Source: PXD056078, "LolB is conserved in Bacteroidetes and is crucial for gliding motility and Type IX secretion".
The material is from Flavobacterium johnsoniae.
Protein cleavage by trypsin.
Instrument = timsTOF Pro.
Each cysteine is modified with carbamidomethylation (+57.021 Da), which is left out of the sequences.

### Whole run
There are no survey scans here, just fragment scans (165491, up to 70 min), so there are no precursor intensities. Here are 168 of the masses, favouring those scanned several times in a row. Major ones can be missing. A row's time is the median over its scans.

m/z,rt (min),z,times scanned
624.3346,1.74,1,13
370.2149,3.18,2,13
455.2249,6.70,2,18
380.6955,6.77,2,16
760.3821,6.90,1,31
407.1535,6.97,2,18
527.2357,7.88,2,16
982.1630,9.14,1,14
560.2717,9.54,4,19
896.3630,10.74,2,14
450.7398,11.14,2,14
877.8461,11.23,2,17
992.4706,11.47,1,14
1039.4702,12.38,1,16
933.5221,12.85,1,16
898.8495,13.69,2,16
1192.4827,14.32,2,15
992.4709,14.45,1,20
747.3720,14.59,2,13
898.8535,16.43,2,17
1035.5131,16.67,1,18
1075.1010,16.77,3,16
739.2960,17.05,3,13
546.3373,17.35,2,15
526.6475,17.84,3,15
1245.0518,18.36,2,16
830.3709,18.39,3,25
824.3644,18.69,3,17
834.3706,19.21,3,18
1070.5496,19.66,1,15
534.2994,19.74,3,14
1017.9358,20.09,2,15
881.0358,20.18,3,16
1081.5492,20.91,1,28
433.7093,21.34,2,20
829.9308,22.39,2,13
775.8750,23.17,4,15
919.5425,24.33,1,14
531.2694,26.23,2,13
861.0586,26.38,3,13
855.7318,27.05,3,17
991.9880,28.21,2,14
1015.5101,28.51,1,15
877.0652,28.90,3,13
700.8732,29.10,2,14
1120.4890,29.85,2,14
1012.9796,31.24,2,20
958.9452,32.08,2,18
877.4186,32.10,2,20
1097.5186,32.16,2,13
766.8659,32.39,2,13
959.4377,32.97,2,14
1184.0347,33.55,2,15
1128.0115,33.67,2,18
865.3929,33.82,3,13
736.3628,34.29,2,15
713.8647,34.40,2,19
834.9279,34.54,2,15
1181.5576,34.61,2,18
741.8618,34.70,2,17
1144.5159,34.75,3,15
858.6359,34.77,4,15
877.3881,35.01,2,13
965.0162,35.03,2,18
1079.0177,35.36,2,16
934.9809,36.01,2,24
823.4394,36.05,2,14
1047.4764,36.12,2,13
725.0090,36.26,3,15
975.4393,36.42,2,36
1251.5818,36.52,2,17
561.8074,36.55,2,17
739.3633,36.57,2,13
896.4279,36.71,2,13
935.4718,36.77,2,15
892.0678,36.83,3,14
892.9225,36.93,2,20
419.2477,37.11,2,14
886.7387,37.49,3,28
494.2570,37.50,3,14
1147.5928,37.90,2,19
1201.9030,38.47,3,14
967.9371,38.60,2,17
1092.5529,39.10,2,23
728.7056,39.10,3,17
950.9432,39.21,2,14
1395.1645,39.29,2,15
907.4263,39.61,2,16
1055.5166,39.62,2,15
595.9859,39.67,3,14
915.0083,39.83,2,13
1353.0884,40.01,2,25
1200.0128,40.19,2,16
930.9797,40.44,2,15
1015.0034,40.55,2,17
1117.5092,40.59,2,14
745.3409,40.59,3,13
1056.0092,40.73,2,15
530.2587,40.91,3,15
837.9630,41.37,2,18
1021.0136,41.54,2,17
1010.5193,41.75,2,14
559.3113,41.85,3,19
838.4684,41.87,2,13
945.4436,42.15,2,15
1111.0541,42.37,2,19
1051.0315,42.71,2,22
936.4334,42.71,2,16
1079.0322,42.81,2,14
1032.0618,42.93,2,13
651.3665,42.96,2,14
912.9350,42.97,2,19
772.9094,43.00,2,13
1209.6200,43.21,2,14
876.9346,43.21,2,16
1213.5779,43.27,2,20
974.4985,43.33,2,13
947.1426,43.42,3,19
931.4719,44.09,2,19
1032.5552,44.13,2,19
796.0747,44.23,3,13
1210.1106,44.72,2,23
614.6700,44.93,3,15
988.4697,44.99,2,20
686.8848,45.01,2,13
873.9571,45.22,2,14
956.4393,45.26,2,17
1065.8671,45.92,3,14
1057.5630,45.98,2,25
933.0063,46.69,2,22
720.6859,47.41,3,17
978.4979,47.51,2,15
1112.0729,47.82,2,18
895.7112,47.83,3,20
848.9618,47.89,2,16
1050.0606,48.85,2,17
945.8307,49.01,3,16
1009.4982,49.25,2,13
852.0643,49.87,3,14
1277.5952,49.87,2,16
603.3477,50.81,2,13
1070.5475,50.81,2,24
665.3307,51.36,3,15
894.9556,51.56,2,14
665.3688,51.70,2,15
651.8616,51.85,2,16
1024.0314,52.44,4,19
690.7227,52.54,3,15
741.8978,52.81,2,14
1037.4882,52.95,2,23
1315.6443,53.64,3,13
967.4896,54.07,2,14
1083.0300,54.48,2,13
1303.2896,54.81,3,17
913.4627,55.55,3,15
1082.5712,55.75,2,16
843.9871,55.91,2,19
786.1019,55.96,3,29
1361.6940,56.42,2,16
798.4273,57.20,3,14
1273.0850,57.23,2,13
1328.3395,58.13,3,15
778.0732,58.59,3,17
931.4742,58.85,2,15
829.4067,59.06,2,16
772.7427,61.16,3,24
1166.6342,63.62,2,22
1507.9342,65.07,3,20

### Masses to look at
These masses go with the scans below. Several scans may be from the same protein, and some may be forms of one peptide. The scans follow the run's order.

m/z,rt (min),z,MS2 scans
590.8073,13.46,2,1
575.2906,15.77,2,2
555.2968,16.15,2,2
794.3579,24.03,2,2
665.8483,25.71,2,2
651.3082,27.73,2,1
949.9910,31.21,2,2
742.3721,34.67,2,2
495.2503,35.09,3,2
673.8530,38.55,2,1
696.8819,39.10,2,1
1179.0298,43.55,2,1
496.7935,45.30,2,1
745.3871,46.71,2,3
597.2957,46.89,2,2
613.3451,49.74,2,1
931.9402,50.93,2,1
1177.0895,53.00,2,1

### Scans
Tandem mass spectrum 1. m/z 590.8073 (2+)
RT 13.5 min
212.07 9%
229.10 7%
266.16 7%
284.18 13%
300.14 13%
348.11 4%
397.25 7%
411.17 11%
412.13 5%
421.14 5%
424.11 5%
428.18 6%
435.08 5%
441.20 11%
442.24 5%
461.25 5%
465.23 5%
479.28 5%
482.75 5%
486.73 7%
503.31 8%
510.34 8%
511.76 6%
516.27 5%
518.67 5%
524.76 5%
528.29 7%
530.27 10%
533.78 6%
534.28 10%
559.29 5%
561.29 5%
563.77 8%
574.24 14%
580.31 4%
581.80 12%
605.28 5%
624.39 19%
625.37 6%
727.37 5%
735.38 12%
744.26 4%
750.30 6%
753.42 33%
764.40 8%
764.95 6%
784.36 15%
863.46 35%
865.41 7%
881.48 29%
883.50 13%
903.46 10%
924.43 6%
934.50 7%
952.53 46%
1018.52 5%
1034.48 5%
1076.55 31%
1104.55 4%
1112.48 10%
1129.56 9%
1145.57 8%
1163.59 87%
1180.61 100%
Fragment annotation: 397.25 y3, 510.34 y4, 624.39 y5, 753.42 y6, 881.48 y7, 952.53 y8, 533.78 y9 2+, 300.14 b3, 428.18 b4, 784.36 b7, 1034.48 b9, 863.46 y7-H2O, 934.50 y8-H2O, 212.07 b2-NH3, 411.17 b4-NH3, 581.80 prec-H2O 2+, 1180.61 prec
Ranking:
  NNAQENLIHK - 99%

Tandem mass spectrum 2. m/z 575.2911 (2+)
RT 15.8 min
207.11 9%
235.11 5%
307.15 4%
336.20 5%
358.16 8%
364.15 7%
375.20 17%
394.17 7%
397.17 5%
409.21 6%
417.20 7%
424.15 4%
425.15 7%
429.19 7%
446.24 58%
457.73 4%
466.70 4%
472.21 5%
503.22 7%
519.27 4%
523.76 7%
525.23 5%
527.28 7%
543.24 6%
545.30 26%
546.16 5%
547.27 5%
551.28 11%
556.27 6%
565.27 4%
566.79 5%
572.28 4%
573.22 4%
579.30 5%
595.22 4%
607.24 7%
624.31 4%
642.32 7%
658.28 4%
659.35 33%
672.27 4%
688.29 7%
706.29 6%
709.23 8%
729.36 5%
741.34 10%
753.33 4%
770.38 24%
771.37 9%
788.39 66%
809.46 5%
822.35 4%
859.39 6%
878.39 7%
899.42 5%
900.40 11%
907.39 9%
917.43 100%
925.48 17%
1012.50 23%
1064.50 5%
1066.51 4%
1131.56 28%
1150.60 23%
Fragment annotation: 741.34 y6, 925.48 y8, 1012.50 y9, 409.21 b4, 572.28 b5
Ranking:
  HSALYYGNPK - 90%

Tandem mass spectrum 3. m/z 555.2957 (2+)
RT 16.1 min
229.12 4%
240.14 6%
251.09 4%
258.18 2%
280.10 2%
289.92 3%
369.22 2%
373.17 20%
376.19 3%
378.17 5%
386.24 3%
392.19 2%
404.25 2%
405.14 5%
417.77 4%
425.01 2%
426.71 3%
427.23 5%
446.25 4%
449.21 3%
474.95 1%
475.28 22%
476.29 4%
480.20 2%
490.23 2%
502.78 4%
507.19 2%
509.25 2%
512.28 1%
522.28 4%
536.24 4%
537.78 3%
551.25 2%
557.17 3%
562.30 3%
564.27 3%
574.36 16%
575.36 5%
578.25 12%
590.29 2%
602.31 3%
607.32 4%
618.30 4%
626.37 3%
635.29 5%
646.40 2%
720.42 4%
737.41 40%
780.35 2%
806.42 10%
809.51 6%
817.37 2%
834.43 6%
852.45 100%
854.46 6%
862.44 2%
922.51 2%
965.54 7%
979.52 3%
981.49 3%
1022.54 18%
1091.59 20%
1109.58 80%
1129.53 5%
Fragment annotation: 404.25 y3, 475.28 y4, 574.36 y5, 737.41 y6, 852.45 y7, 965.54 y8, 1022.54 y9, 373.17 b4, 536.24 b5, 258.18 y2-NH3, 386.24 y3-H2O, 834.43 y7-H2O, 502.78 y9-H2O 2+, 817.37 b8-H2O, 1109.58 prec, 229.12 internal ID, 378.17 internal DYV, 449.21 internal GIDY
Ranking:
  SGIDYVAEKK - 99%

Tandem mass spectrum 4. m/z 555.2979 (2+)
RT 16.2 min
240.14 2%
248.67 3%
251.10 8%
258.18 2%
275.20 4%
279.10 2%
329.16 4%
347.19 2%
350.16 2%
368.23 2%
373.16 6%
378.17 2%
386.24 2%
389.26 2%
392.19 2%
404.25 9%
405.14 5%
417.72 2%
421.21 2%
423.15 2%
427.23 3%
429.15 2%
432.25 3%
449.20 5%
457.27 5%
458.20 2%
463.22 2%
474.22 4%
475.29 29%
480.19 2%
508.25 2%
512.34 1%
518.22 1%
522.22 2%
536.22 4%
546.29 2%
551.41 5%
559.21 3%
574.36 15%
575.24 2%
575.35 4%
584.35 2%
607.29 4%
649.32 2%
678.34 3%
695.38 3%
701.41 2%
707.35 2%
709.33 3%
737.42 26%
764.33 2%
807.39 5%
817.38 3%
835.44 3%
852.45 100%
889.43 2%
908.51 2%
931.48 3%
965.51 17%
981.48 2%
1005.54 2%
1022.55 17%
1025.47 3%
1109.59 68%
The same precursor as scan 3 and at about the same time. Recurring here: scan 3's y3, y4, y5, y6, y7 and y9.
Fragment annotation: 404.25 y3, 475.29 y4, 574.36 y5, 737.42 y6, 852.45 y7, 1022.55 y9, 258.18 y2-NH3, 386.24 y3-H2O, 457.27 y4-H2O, 417.72 y7-H2O 2+, 1005.54 y9-NH3, 240.14 b3-H2O, 518.22 b5-H2O, 817.38 b8-H2O, 546.29 prec-H2O 2+, 1109.59 prec, 378.17 internal DYV, 449.20 internal GIDY, 463.22 internal YVAE
Ranking:
  SGIDYVAEKK - 99%

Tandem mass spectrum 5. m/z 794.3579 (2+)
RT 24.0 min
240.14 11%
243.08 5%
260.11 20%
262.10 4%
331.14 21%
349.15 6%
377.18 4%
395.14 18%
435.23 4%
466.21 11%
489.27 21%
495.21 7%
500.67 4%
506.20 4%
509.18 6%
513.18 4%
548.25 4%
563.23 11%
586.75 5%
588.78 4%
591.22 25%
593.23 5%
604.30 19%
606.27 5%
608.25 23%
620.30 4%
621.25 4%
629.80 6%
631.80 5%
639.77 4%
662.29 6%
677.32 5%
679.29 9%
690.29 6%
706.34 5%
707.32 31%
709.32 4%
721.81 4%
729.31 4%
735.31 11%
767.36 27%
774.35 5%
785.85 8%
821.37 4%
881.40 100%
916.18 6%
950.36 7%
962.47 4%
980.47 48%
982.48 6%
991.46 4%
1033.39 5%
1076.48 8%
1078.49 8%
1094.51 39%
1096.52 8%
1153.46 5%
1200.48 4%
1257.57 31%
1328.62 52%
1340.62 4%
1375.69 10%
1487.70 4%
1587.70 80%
Fragment annotation: 489.27 y5, 604.30 y6, 767.36 y7, 881.40 y8, 980.47 y9, 1094.51 y10, 1257.57 y11, 1328.62 y12, 260.11 b2, 331.14 b3, 608.25 b5, 707.32 b6, 821.37 b7, 962.47 y9-H2O, 591.22 b5-NH3, 690.29 b6-NH3, 1153.46 b10-NH3, 785.85 prec-NH3 2+, 349.15 internal AYN, 377.18 internal YNV, 395.14 internal CAY
Ranking:
  VCAYNVNYDAEAAK - 99%

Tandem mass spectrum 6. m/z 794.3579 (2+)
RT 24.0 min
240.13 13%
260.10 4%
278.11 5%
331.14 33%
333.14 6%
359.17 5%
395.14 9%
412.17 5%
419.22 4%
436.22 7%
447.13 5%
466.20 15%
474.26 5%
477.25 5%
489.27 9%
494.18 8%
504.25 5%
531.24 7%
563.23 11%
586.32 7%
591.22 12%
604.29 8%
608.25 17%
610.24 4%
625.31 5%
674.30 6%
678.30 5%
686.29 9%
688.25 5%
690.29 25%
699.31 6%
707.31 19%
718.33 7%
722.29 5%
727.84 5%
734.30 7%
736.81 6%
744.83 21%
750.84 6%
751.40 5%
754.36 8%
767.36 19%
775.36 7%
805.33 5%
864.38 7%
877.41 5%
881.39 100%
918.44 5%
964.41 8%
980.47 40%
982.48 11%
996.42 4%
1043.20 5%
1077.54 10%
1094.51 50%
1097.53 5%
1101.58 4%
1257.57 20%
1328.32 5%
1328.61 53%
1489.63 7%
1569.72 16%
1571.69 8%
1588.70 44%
Same precursor as scan 5 and at about the same time. Recurring here: scan 5's y5, y6, y7, y8, y9, y10, y11 and y12.
Fragment annotation: 489.27 y5, 604.29 y6, 767.36 y7, 881.39 y8, 980.47 y9, 1094.51 y10, 1257.57 y11, 1328.61 y12, 744.83 y13 2+, 260.10 b2, 331.14 b3, 608.25 b5, 707.31 b6, 864.38 y8-NH3, 591.22 b5-NH3, 690.29 b6-NH3, 395.14 internal CAY
Ranking:
  VCAYNVNYDAEAAK - 99%

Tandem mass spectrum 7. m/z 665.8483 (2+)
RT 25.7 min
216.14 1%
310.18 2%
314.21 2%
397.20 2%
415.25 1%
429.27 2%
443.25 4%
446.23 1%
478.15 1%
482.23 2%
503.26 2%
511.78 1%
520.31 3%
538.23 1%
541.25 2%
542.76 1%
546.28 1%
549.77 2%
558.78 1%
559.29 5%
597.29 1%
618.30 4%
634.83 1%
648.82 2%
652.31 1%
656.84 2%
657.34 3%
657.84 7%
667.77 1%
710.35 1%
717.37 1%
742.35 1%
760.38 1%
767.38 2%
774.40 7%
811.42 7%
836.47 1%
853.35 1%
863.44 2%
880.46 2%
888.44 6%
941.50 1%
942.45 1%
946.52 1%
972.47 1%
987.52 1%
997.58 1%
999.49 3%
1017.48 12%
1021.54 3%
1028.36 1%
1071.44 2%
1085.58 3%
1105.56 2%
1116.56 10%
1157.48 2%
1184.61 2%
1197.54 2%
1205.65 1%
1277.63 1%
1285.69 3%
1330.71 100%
Fragment annotation: 618.30 y5, 717.37 y6, 774.40 y7, 888.44 y8, 1017.48 y9, 1116.56 y10, 558.78 y10 2+, 314.21 b3, 443.25 b4, 941.50 b9, 999.49 y9-H2O, 549.77 y10-H2O 2+, 597.29 b6-NH3, 656.84 prec-H2O 2+, 657.34 prec-NH3 2+
Ranking:
  TLVENGVDINEK - 99%

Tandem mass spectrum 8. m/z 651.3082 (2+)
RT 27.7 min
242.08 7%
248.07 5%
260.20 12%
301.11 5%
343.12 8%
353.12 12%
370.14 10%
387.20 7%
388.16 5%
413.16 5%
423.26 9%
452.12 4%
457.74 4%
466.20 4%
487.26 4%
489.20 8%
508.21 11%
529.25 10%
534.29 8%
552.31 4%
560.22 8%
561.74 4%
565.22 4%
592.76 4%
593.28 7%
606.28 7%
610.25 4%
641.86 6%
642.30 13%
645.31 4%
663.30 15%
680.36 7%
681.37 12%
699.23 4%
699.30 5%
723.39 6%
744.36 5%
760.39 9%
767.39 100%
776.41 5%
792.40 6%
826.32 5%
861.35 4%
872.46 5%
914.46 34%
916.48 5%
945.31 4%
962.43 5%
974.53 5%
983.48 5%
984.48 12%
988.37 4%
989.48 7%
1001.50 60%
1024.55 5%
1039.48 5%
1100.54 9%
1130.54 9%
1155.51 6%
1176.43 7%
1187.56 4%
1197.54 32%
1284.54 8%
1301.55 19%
Fragment annotation: 423.26 y3, 680.36 y5, 767.39 y6, 914.46 y7, 457.74 y7 2+, 1001.50 y8, 1130.54 y9, 1187.56 y10, 301.11 b3, 1155.51 b10, 534.29 y4-NH3, 983.48 y8-H2O, 984.48 y8-NH3, 370.14 b4-H2O, 861.35 b8-H2O, 642.30 prec-H2O 2+, 508.21 internal SEQY
Ranking:
  NGESFSEQYLK - 99%

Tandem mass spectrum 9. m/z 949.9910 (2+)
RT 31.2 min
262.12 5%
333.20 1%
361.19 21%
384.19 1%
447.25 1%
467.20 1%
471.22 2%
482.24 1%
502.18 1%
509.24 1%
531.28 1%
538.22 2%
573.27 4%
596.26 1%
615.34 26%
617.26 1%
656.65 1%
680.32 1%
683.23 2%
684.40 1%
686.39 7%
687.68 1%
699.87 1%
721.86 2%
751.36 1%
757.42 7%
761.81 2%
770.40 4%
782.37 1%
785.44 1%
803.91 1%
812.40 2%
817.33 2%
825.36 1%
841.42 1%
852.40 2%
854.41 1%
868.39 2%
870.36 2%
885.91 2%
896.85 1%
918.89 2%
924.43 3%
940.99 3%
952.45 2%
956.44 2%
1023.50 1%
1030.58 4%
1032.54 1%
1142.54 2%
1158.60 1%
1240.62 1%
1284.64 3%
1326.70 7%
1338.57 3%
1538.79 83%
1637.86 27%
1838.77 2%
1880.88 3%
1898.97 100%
Fragment annotation: 615.34 y6, 686.39 y7, 757.42 y8, 1158.60 y12, 1326.70 y14, 1538.79 y16, 1637.86 y17, 262.12 b2, 361.19 b3, 573.27 b5, 956.44 b9, 1142.54 b11, 1284.64 b13, 852.40 b8-NH3, 333.20 a3, 940.99 prec-H2O 2+, 1898.97 prec, 384.19 internal PAQS, 471.22 internal PAQSS, 509.24 internal PDPAQ
Ranking:
  NFVPDPAQSSVAAPAAQTK - 90%

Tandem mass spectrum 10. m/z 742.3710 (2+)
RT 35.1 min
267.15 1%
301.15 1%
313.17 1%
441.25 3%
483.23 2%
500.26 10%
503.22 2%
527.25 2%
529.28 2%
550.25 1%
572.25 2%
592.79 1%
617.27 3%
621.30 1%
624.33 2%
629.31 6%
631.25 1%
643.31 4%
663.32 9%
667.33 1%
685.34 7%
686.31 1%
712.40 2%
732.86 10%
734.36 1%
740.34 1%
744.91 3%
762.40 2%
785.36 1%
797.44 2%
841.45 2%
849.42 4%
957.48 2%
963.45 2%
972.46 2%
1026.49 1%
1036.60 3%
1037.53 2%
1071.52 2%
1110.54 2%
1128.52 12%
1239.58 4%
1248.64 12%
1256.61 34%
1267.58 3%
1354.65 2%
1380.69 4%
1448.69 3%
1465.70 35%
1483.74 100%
Fragment annotation: 441.25 y3, 712.40 y6, 841.45 y7, 1071.52 y9, 1128.52 y10, 1256.61 y11, 685.34 y12 2+, 643.31 b6, 972.46 b9, 527.25 y9-H2O 2+, 1239.58 y11-NH3, 1483.74 prec
Ranking:
  NIKGDDESLAFFK - 99%
Another precursor seems to contribute: QPFFNSVYPNNR [z=2] - 500.26 y4, 849.42 y7, 1110.54 y9, 1354.65 y11

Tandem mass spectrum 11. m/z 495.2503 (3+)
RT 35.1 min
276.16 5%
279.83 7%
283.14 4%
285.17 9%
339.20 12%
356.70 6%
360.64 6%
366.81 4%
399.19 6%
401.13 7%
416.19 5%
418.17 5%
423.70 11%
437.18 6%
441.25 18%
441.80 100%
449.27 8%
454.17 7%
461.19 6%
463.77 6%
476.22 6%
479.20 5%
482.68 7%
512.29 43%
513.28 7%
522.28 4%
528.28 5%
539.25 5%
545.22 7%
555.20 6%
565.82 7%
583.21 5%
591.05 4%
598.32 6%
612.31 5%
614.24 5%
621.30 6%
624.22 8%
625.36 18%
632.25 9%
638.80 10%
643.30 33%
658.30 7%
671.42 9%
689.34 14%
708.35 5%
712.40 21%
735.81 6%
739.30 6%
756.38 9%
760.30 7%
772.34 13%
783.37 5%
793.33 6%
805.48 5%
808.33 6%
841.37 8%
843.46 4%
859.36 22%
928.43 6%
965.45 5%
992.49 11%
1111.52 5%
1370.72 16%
Same neutral mass as scan 10, at another charge and at about the same time. Shared peaks include that scan's b6, y3 and y6.
Fragment annotation: 441.25 y3, 512.29 y4, 625.36 y5, 712.40 y6, 356.70 y6 2+, 528.28 b5, 643.30 b6, 772.34 b7, 859.36 b8, 339.20 b3-NH3, 841.37 b8-H2O
Ranking:
  NIKGDDESLAFFK - 99%

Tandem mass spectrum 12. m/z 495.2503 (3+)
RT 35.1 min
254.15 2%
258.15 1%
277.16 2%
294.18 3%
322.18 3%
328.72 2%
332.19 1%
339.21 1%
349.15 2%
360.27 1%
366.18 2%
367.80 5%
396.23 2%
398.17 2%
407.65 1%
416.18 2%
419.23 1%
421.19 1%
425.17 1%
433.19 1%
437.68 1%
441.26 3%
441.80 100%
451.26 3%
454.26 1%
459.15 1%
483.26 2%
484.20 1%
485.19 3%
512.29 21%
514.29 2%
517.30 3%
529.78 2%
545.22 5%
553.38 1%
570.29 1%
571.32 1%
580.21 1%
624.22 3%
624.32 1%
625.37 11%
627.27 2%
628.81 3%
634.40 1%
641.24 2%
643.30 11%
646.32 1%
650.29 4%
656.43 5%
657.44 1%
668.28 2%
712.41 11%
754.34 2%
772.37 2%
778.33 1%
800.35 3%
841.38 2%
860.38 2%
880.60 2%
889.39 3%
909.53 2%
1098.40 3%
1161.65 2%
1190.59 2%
Same precursor as scan 11 and at about the same time. The peaks in common include scan 11's b6, y3, y4, y5 and y6.
Fragment annotation: 294.18 y2, 441.26 y3, 512.29 y4, 625.37 y5, 712.41 y6, 628.81 y11 2+, 643.30 b6, 1190.59 b11, 277.16 y2-NH3, 339.21 b3-NH3, 396.23 b4-NH3, 754.34 b7-H2O, 841.38 b8-H2O, 421.19 b8-H2O 2+, 416.18 internal KGDD
Ranking:
  NIKGDDESLAFFK - 99%

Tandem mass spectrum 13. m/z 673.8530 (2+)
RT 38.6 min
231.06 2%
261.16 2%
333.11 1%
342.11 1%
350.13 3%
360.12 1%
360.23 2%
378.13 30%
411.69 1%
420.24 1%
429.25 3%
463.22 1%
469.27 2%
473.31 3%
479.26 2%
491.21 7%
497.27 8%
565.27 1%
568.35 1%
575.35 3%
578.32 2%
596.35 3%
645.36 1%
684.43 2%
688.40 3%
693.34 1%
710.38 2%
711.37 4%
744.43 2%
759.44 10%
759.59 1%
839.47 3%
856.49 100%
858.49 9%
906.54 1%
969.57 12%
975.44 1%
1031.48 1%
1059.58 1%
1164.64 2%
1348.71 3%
Fragment annotation: 261.16 y2, 360.23 y3, 473.31 y4, 688.40 y6, 759.44 y7, 856.49 y8, 969.57 y9, 231.06 b2, 378.13 b3, 491.21 b4, 839.47 y8-NH3, 420.24 y8-NH3 2+, 360.12 b3-H2O, 350.13 a3, 463.22 a4, 429.25 internal FLPA
Ranking:
  DDFLPANTLVNK - 75%

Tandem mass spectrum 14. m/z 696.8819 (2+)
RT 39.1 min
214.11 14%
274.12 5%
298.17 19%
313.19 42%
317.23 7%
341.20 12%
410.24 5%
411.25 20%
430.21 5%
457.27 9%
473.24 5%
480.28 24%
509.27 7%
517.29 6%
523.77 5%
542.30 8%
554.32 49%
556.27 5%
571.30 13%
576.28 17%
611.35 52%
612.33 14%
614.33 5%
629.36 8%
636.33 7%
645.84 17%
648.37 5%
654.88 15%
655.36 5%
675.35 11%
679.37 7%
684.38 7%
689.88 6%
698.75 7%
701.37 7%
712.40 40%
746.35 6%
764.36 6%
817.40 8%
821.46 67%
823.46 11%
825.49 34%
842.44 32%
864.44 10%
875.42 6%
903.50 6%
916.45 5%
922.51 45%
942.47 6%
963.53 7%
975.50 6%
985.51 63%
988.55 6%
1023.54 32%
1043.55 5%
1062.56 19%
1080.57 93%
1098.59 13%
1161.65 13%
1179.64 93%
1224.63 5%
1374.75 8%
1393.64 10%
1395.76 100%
Fragment annotation: 480.28 y4, 821.46 y7, 922.51 y8, 1023.54 y9, 1080.57 y10, 1179.64 y11, 313.19 b3, 1062.56 y10-H2O, 1161.65 y11-H2O, 576.28 internal PLMYA, 675.35 internal PLMYAV
Ranking:
  NVVGTTPLMYAVK - 99%

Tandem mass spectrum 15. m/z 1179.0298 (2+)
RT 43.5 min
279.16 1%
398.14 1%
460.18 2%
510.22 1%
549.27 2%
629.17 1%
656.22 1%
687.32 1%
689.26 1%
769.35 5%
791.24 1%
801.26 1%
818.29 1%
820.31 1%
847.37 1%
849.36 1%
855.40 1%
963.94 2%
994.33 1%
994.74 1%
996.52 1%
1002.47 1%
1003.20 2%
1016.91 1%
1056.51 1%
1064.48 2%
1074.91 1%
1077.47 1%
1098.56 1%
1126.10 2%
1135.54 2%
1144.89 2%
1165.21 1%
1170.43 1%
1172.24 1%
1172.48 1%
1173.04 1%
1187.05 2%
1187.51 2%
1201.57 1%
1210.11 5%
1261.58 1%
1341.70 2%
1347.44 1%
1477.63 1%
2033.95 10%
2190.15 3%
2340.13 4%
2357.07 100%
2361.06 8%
Fragment annotation: 549.27 y4, 769.35 y6, 460.18 b4, 689.26 b6, 818.29 b7, 801.26 b7-NH3, 2357.07 prec
Ranking:
  MDNVNDEISDQTLLGYCIEK - 90%

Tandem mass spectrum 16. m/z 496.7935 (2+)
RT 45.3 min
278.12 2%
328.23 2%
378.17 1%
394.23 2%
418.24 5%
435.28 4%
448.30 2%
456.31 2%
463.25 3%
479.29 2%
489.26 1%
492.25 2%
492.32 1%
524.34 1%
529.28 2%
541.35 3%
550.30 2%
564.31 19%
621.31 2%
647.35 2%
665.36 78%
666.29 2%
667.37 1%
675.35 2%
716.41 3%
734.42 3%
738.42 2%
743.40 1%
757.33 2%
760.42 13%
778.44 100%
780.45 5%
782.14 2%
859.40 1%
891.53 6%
Fragment annotation: 435.28 y3, 564.31 y4, 665.36 y5, 778.44 y6, 891.53 y7, 328.23 b3, 418.24 y3-NH3, 647.35 y5-H2O, 760.42 y6-H2O
Ranking:
  TLLTEFIR - 99%

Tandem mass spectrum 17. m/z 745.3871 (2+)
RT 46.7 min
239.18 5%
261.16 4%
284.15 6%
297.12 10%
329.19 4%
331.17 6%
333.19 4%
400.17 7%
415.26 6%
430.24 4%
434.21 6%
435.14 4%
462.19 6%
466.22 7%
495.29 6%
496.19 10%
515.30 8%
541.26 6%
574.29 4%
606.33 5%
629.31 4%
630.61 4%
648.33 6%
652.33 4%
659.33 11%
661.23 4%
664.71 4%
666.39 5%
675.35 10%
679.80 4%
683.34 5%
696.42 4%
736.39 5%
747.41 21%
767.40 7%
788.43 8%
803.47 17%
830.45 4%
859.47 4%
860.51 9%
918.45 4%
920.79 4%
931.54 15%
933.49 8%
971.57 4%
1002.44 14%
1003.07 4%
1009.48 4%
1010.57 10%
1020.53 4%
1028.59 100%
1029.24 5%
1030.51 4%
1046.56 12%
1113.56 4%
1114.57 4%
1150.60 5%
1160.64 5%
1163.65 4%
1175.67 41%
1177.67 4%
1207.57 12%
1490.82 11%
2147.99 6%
Fragment annotation: 333.19 y3, 803.47 y7, 860.51 y8, 931.54 y9, 1028.59 y10, 1175.67 y11, 462.19 b4, 1010.57 y10-H2O, 297.12 b3-H2O, 736.39 prec-H2O 2+
Ranking:
  EANFPAGPFLIASR - 90%

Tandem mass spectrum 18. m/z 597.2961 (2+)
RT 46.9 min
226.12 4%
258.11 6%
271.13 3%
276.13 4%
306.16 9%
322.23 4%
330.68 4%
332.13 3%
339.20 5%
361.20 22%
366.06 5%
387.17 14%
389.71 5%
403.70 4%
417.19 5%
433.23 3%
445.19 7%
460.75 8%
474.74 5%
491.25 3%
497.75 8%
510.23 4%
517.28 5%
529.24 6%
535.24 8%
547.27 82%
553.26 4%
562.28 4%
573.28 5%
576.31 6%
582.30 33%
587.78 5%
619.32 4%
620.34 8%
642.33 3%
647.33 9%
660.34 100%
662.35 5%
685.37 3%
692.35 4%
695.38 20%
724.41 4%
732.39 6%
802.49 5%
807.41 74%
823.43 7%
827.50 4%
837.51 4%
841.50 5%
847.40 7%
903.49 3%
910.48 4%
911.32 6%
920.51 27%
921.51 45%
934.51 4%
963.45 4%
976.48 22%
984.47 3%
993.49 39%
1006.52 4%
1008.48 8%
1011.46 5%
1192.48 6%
Fragment annotation: 361.20 y2, 547.27 y4, 660.34 y5, 330.68 y5 2+, 807.41 y6, 993.49 y7, 387.17 b3, 647.33 b5, 642.33 y5-H2O, 976.48 y7-NH3, 553.26 y8-NH3 2+
Ranking:
  AEWFIGEWR - 99%

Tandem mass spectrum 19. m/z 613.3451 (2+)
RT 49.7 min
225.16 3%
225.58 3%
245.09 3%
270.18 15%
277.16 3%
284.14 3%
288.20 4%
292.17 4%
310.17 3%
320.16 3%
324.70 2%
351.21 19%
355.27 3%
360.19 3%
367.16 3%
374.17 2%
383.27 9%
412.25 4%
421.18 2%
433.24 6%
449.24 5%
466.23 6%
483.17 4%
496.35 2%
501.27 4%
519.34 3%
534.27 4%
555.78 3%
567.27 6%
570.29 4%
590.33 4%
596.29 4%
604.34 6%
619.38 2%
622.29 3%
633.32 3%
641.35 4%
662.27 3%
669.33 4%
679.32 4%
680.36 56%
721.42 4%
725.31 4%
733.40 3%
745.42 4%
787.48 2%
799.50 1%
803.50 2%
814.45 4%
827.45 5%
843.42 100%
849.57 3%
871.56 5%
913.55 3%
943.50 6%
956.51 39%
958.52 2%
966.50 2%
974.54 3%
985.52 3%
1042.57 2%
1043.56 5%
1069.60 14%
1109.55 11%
Fragment annotation: 351.21 y3, 466.23 y4, 567.27 y5, 284.14 y5 2+, 680.36 y6, 843.42 y7, 956.51 y8, 1069.60 y9, 270.18 b3, 383.27 b4, 604.34 prec-H2O 2+, 277.16 internal IY
Ranking:
  GVLIYLTDFGK - 99%

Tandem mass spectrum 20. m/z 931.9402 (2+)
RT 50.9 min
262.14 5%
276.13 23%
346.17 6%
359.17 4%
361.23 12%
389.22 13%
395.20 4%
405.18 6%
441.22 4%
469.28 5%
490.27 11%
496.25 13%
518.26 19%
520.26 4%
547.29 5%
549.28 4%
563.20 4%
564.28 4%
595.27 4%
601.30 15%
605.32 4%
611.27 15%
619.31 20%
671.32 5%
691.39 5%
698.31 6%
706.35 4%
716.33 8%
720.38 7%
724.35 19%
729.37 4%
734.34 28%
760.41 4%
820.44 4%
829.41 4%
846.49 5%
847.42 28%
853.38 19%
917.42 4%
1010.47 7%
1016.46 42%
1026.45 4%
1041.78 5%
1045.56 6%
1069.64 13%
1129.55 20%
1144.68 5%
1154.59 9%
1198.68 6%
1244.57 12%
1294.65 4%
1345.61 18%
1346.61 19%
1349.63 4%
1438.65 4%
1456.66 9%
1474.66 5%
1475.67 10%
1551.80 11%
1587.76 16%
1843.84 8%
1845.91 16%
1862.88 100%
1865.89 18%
Fragment annotation: 262.14 y2, 496.25 y4, 611.27 y5, 724.35 y6, 853.38 y7, 1016.46 y8, 1129.55 y9, 1244.57 y10, 1345.61 y11, 1474.66 y12, 1587.76 y13, 276.13 b3, 389.22 b4, 518.26 b5, 619.31 b6, 734.34 b7, 847.42 b8, 1010.47 b9, 706.35 y6-H2O, 1456.66 y12-H2O, 601.30 b6-H2O, 716.33 b7-H2O, 829.41 b8-H2O, 1349.63 b12-H2O, 490.27 a5, 1862.88 prec, 1346.61 y11 M+1
Ranking:
  AGFIETDIYELDSFDK - 99%

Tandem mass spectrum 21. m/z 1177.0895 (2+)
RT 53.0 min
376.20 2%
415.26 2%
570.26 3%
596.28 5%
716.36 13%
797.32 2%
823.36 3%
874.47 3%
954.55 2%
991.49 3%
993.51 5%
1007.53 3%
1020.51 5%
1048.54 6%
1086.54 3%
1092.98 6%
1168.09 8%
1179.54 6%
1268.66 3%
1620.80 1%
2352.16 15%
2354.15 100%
Fragment annotation: 716.36 y7, 991.49 y9, 1086.54 b9, 1620.80 b13-NH3, 1168.09 prec-H2O 2+
Ranking:
  MQTQNIIEQYIFQGNLDAAR - 60%

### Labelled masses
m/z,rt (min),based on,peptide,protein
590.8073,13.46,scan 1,NNAQENLIHK,Ankyrin (A5FLI9)
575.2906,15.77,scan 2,HSALYYGNPK,Ankyrin (A5FLI9)
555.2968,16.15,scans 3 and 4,SGIDYVAEKK,Ankyrin (A5FLI9)
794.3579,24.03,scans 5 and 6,VCAYNVNYDAEAAK,Ankyrin (A5FLI9)
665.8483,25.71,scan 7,TLVENGVDINEK,Ankyrin (A5FLI9)
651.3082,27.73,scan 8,NGESFSEQYLK,Ankyrin (A5FLI9)
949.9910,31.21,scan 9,NFVPDPAQSSVAAPAAQTK,-
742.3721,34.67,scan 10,NIKGDDESLAFFK,Ankyrin (A5FLI9)
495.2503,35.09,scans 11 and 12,NIKGDDESLAFFK,Ankyrin (A5FLI9)
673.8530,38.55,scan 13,DDFLPANTLVNK (uncertain),-
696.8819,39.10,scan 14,NVVGTTPLMYAVK,Ankyrin (A5FLI9)
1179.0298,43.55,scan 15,MDNVNDEISDQTLLGYCIEK,Ankyrin (A5FLI9)
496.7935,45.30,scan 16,TLLTEFIR,Ankyrin (A5FLI9)
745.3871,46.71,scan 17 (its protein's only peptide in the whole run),EANFPAGPFLIASR,Lipid A biosynthesis acyltransferase (A0A1J7BVC1) (rests on one peptide)
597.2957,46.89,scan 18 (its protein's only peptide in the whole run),AEWFIGEWR,Hypothetical lipoprotein (A5FHL3) (rests on one peptide)
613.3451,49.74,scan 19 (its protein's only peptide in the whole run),GVLIYLTDFGK,"DNA-binding transcriptional regulator, MarR family (A0A1M6XB02) (rests on one peptide)"
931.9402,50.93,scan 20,AGFIETDIYELDSFDK,Ankyrin (A5FLI9)
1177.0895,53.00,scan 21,MQTQNIIEQYIFQGNLDAAR (uncertain),"Ankyrin (A5FLI9), if the peptide is right"

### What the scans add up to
- Scans 1, 2, 3, 4, 5, 6, 7, 8, 10, 11, 12, 14, 15, 16 and 20: 11 peptides of Ankyrin (Fjoh_0897, A5FLI9). These scans cover residues 25-35, 60-75, 84-96, 102-121, 143-152, 170-194, 255-262, 286-305 and 334-347 of its 393 residues. Scan 21 may belong here too.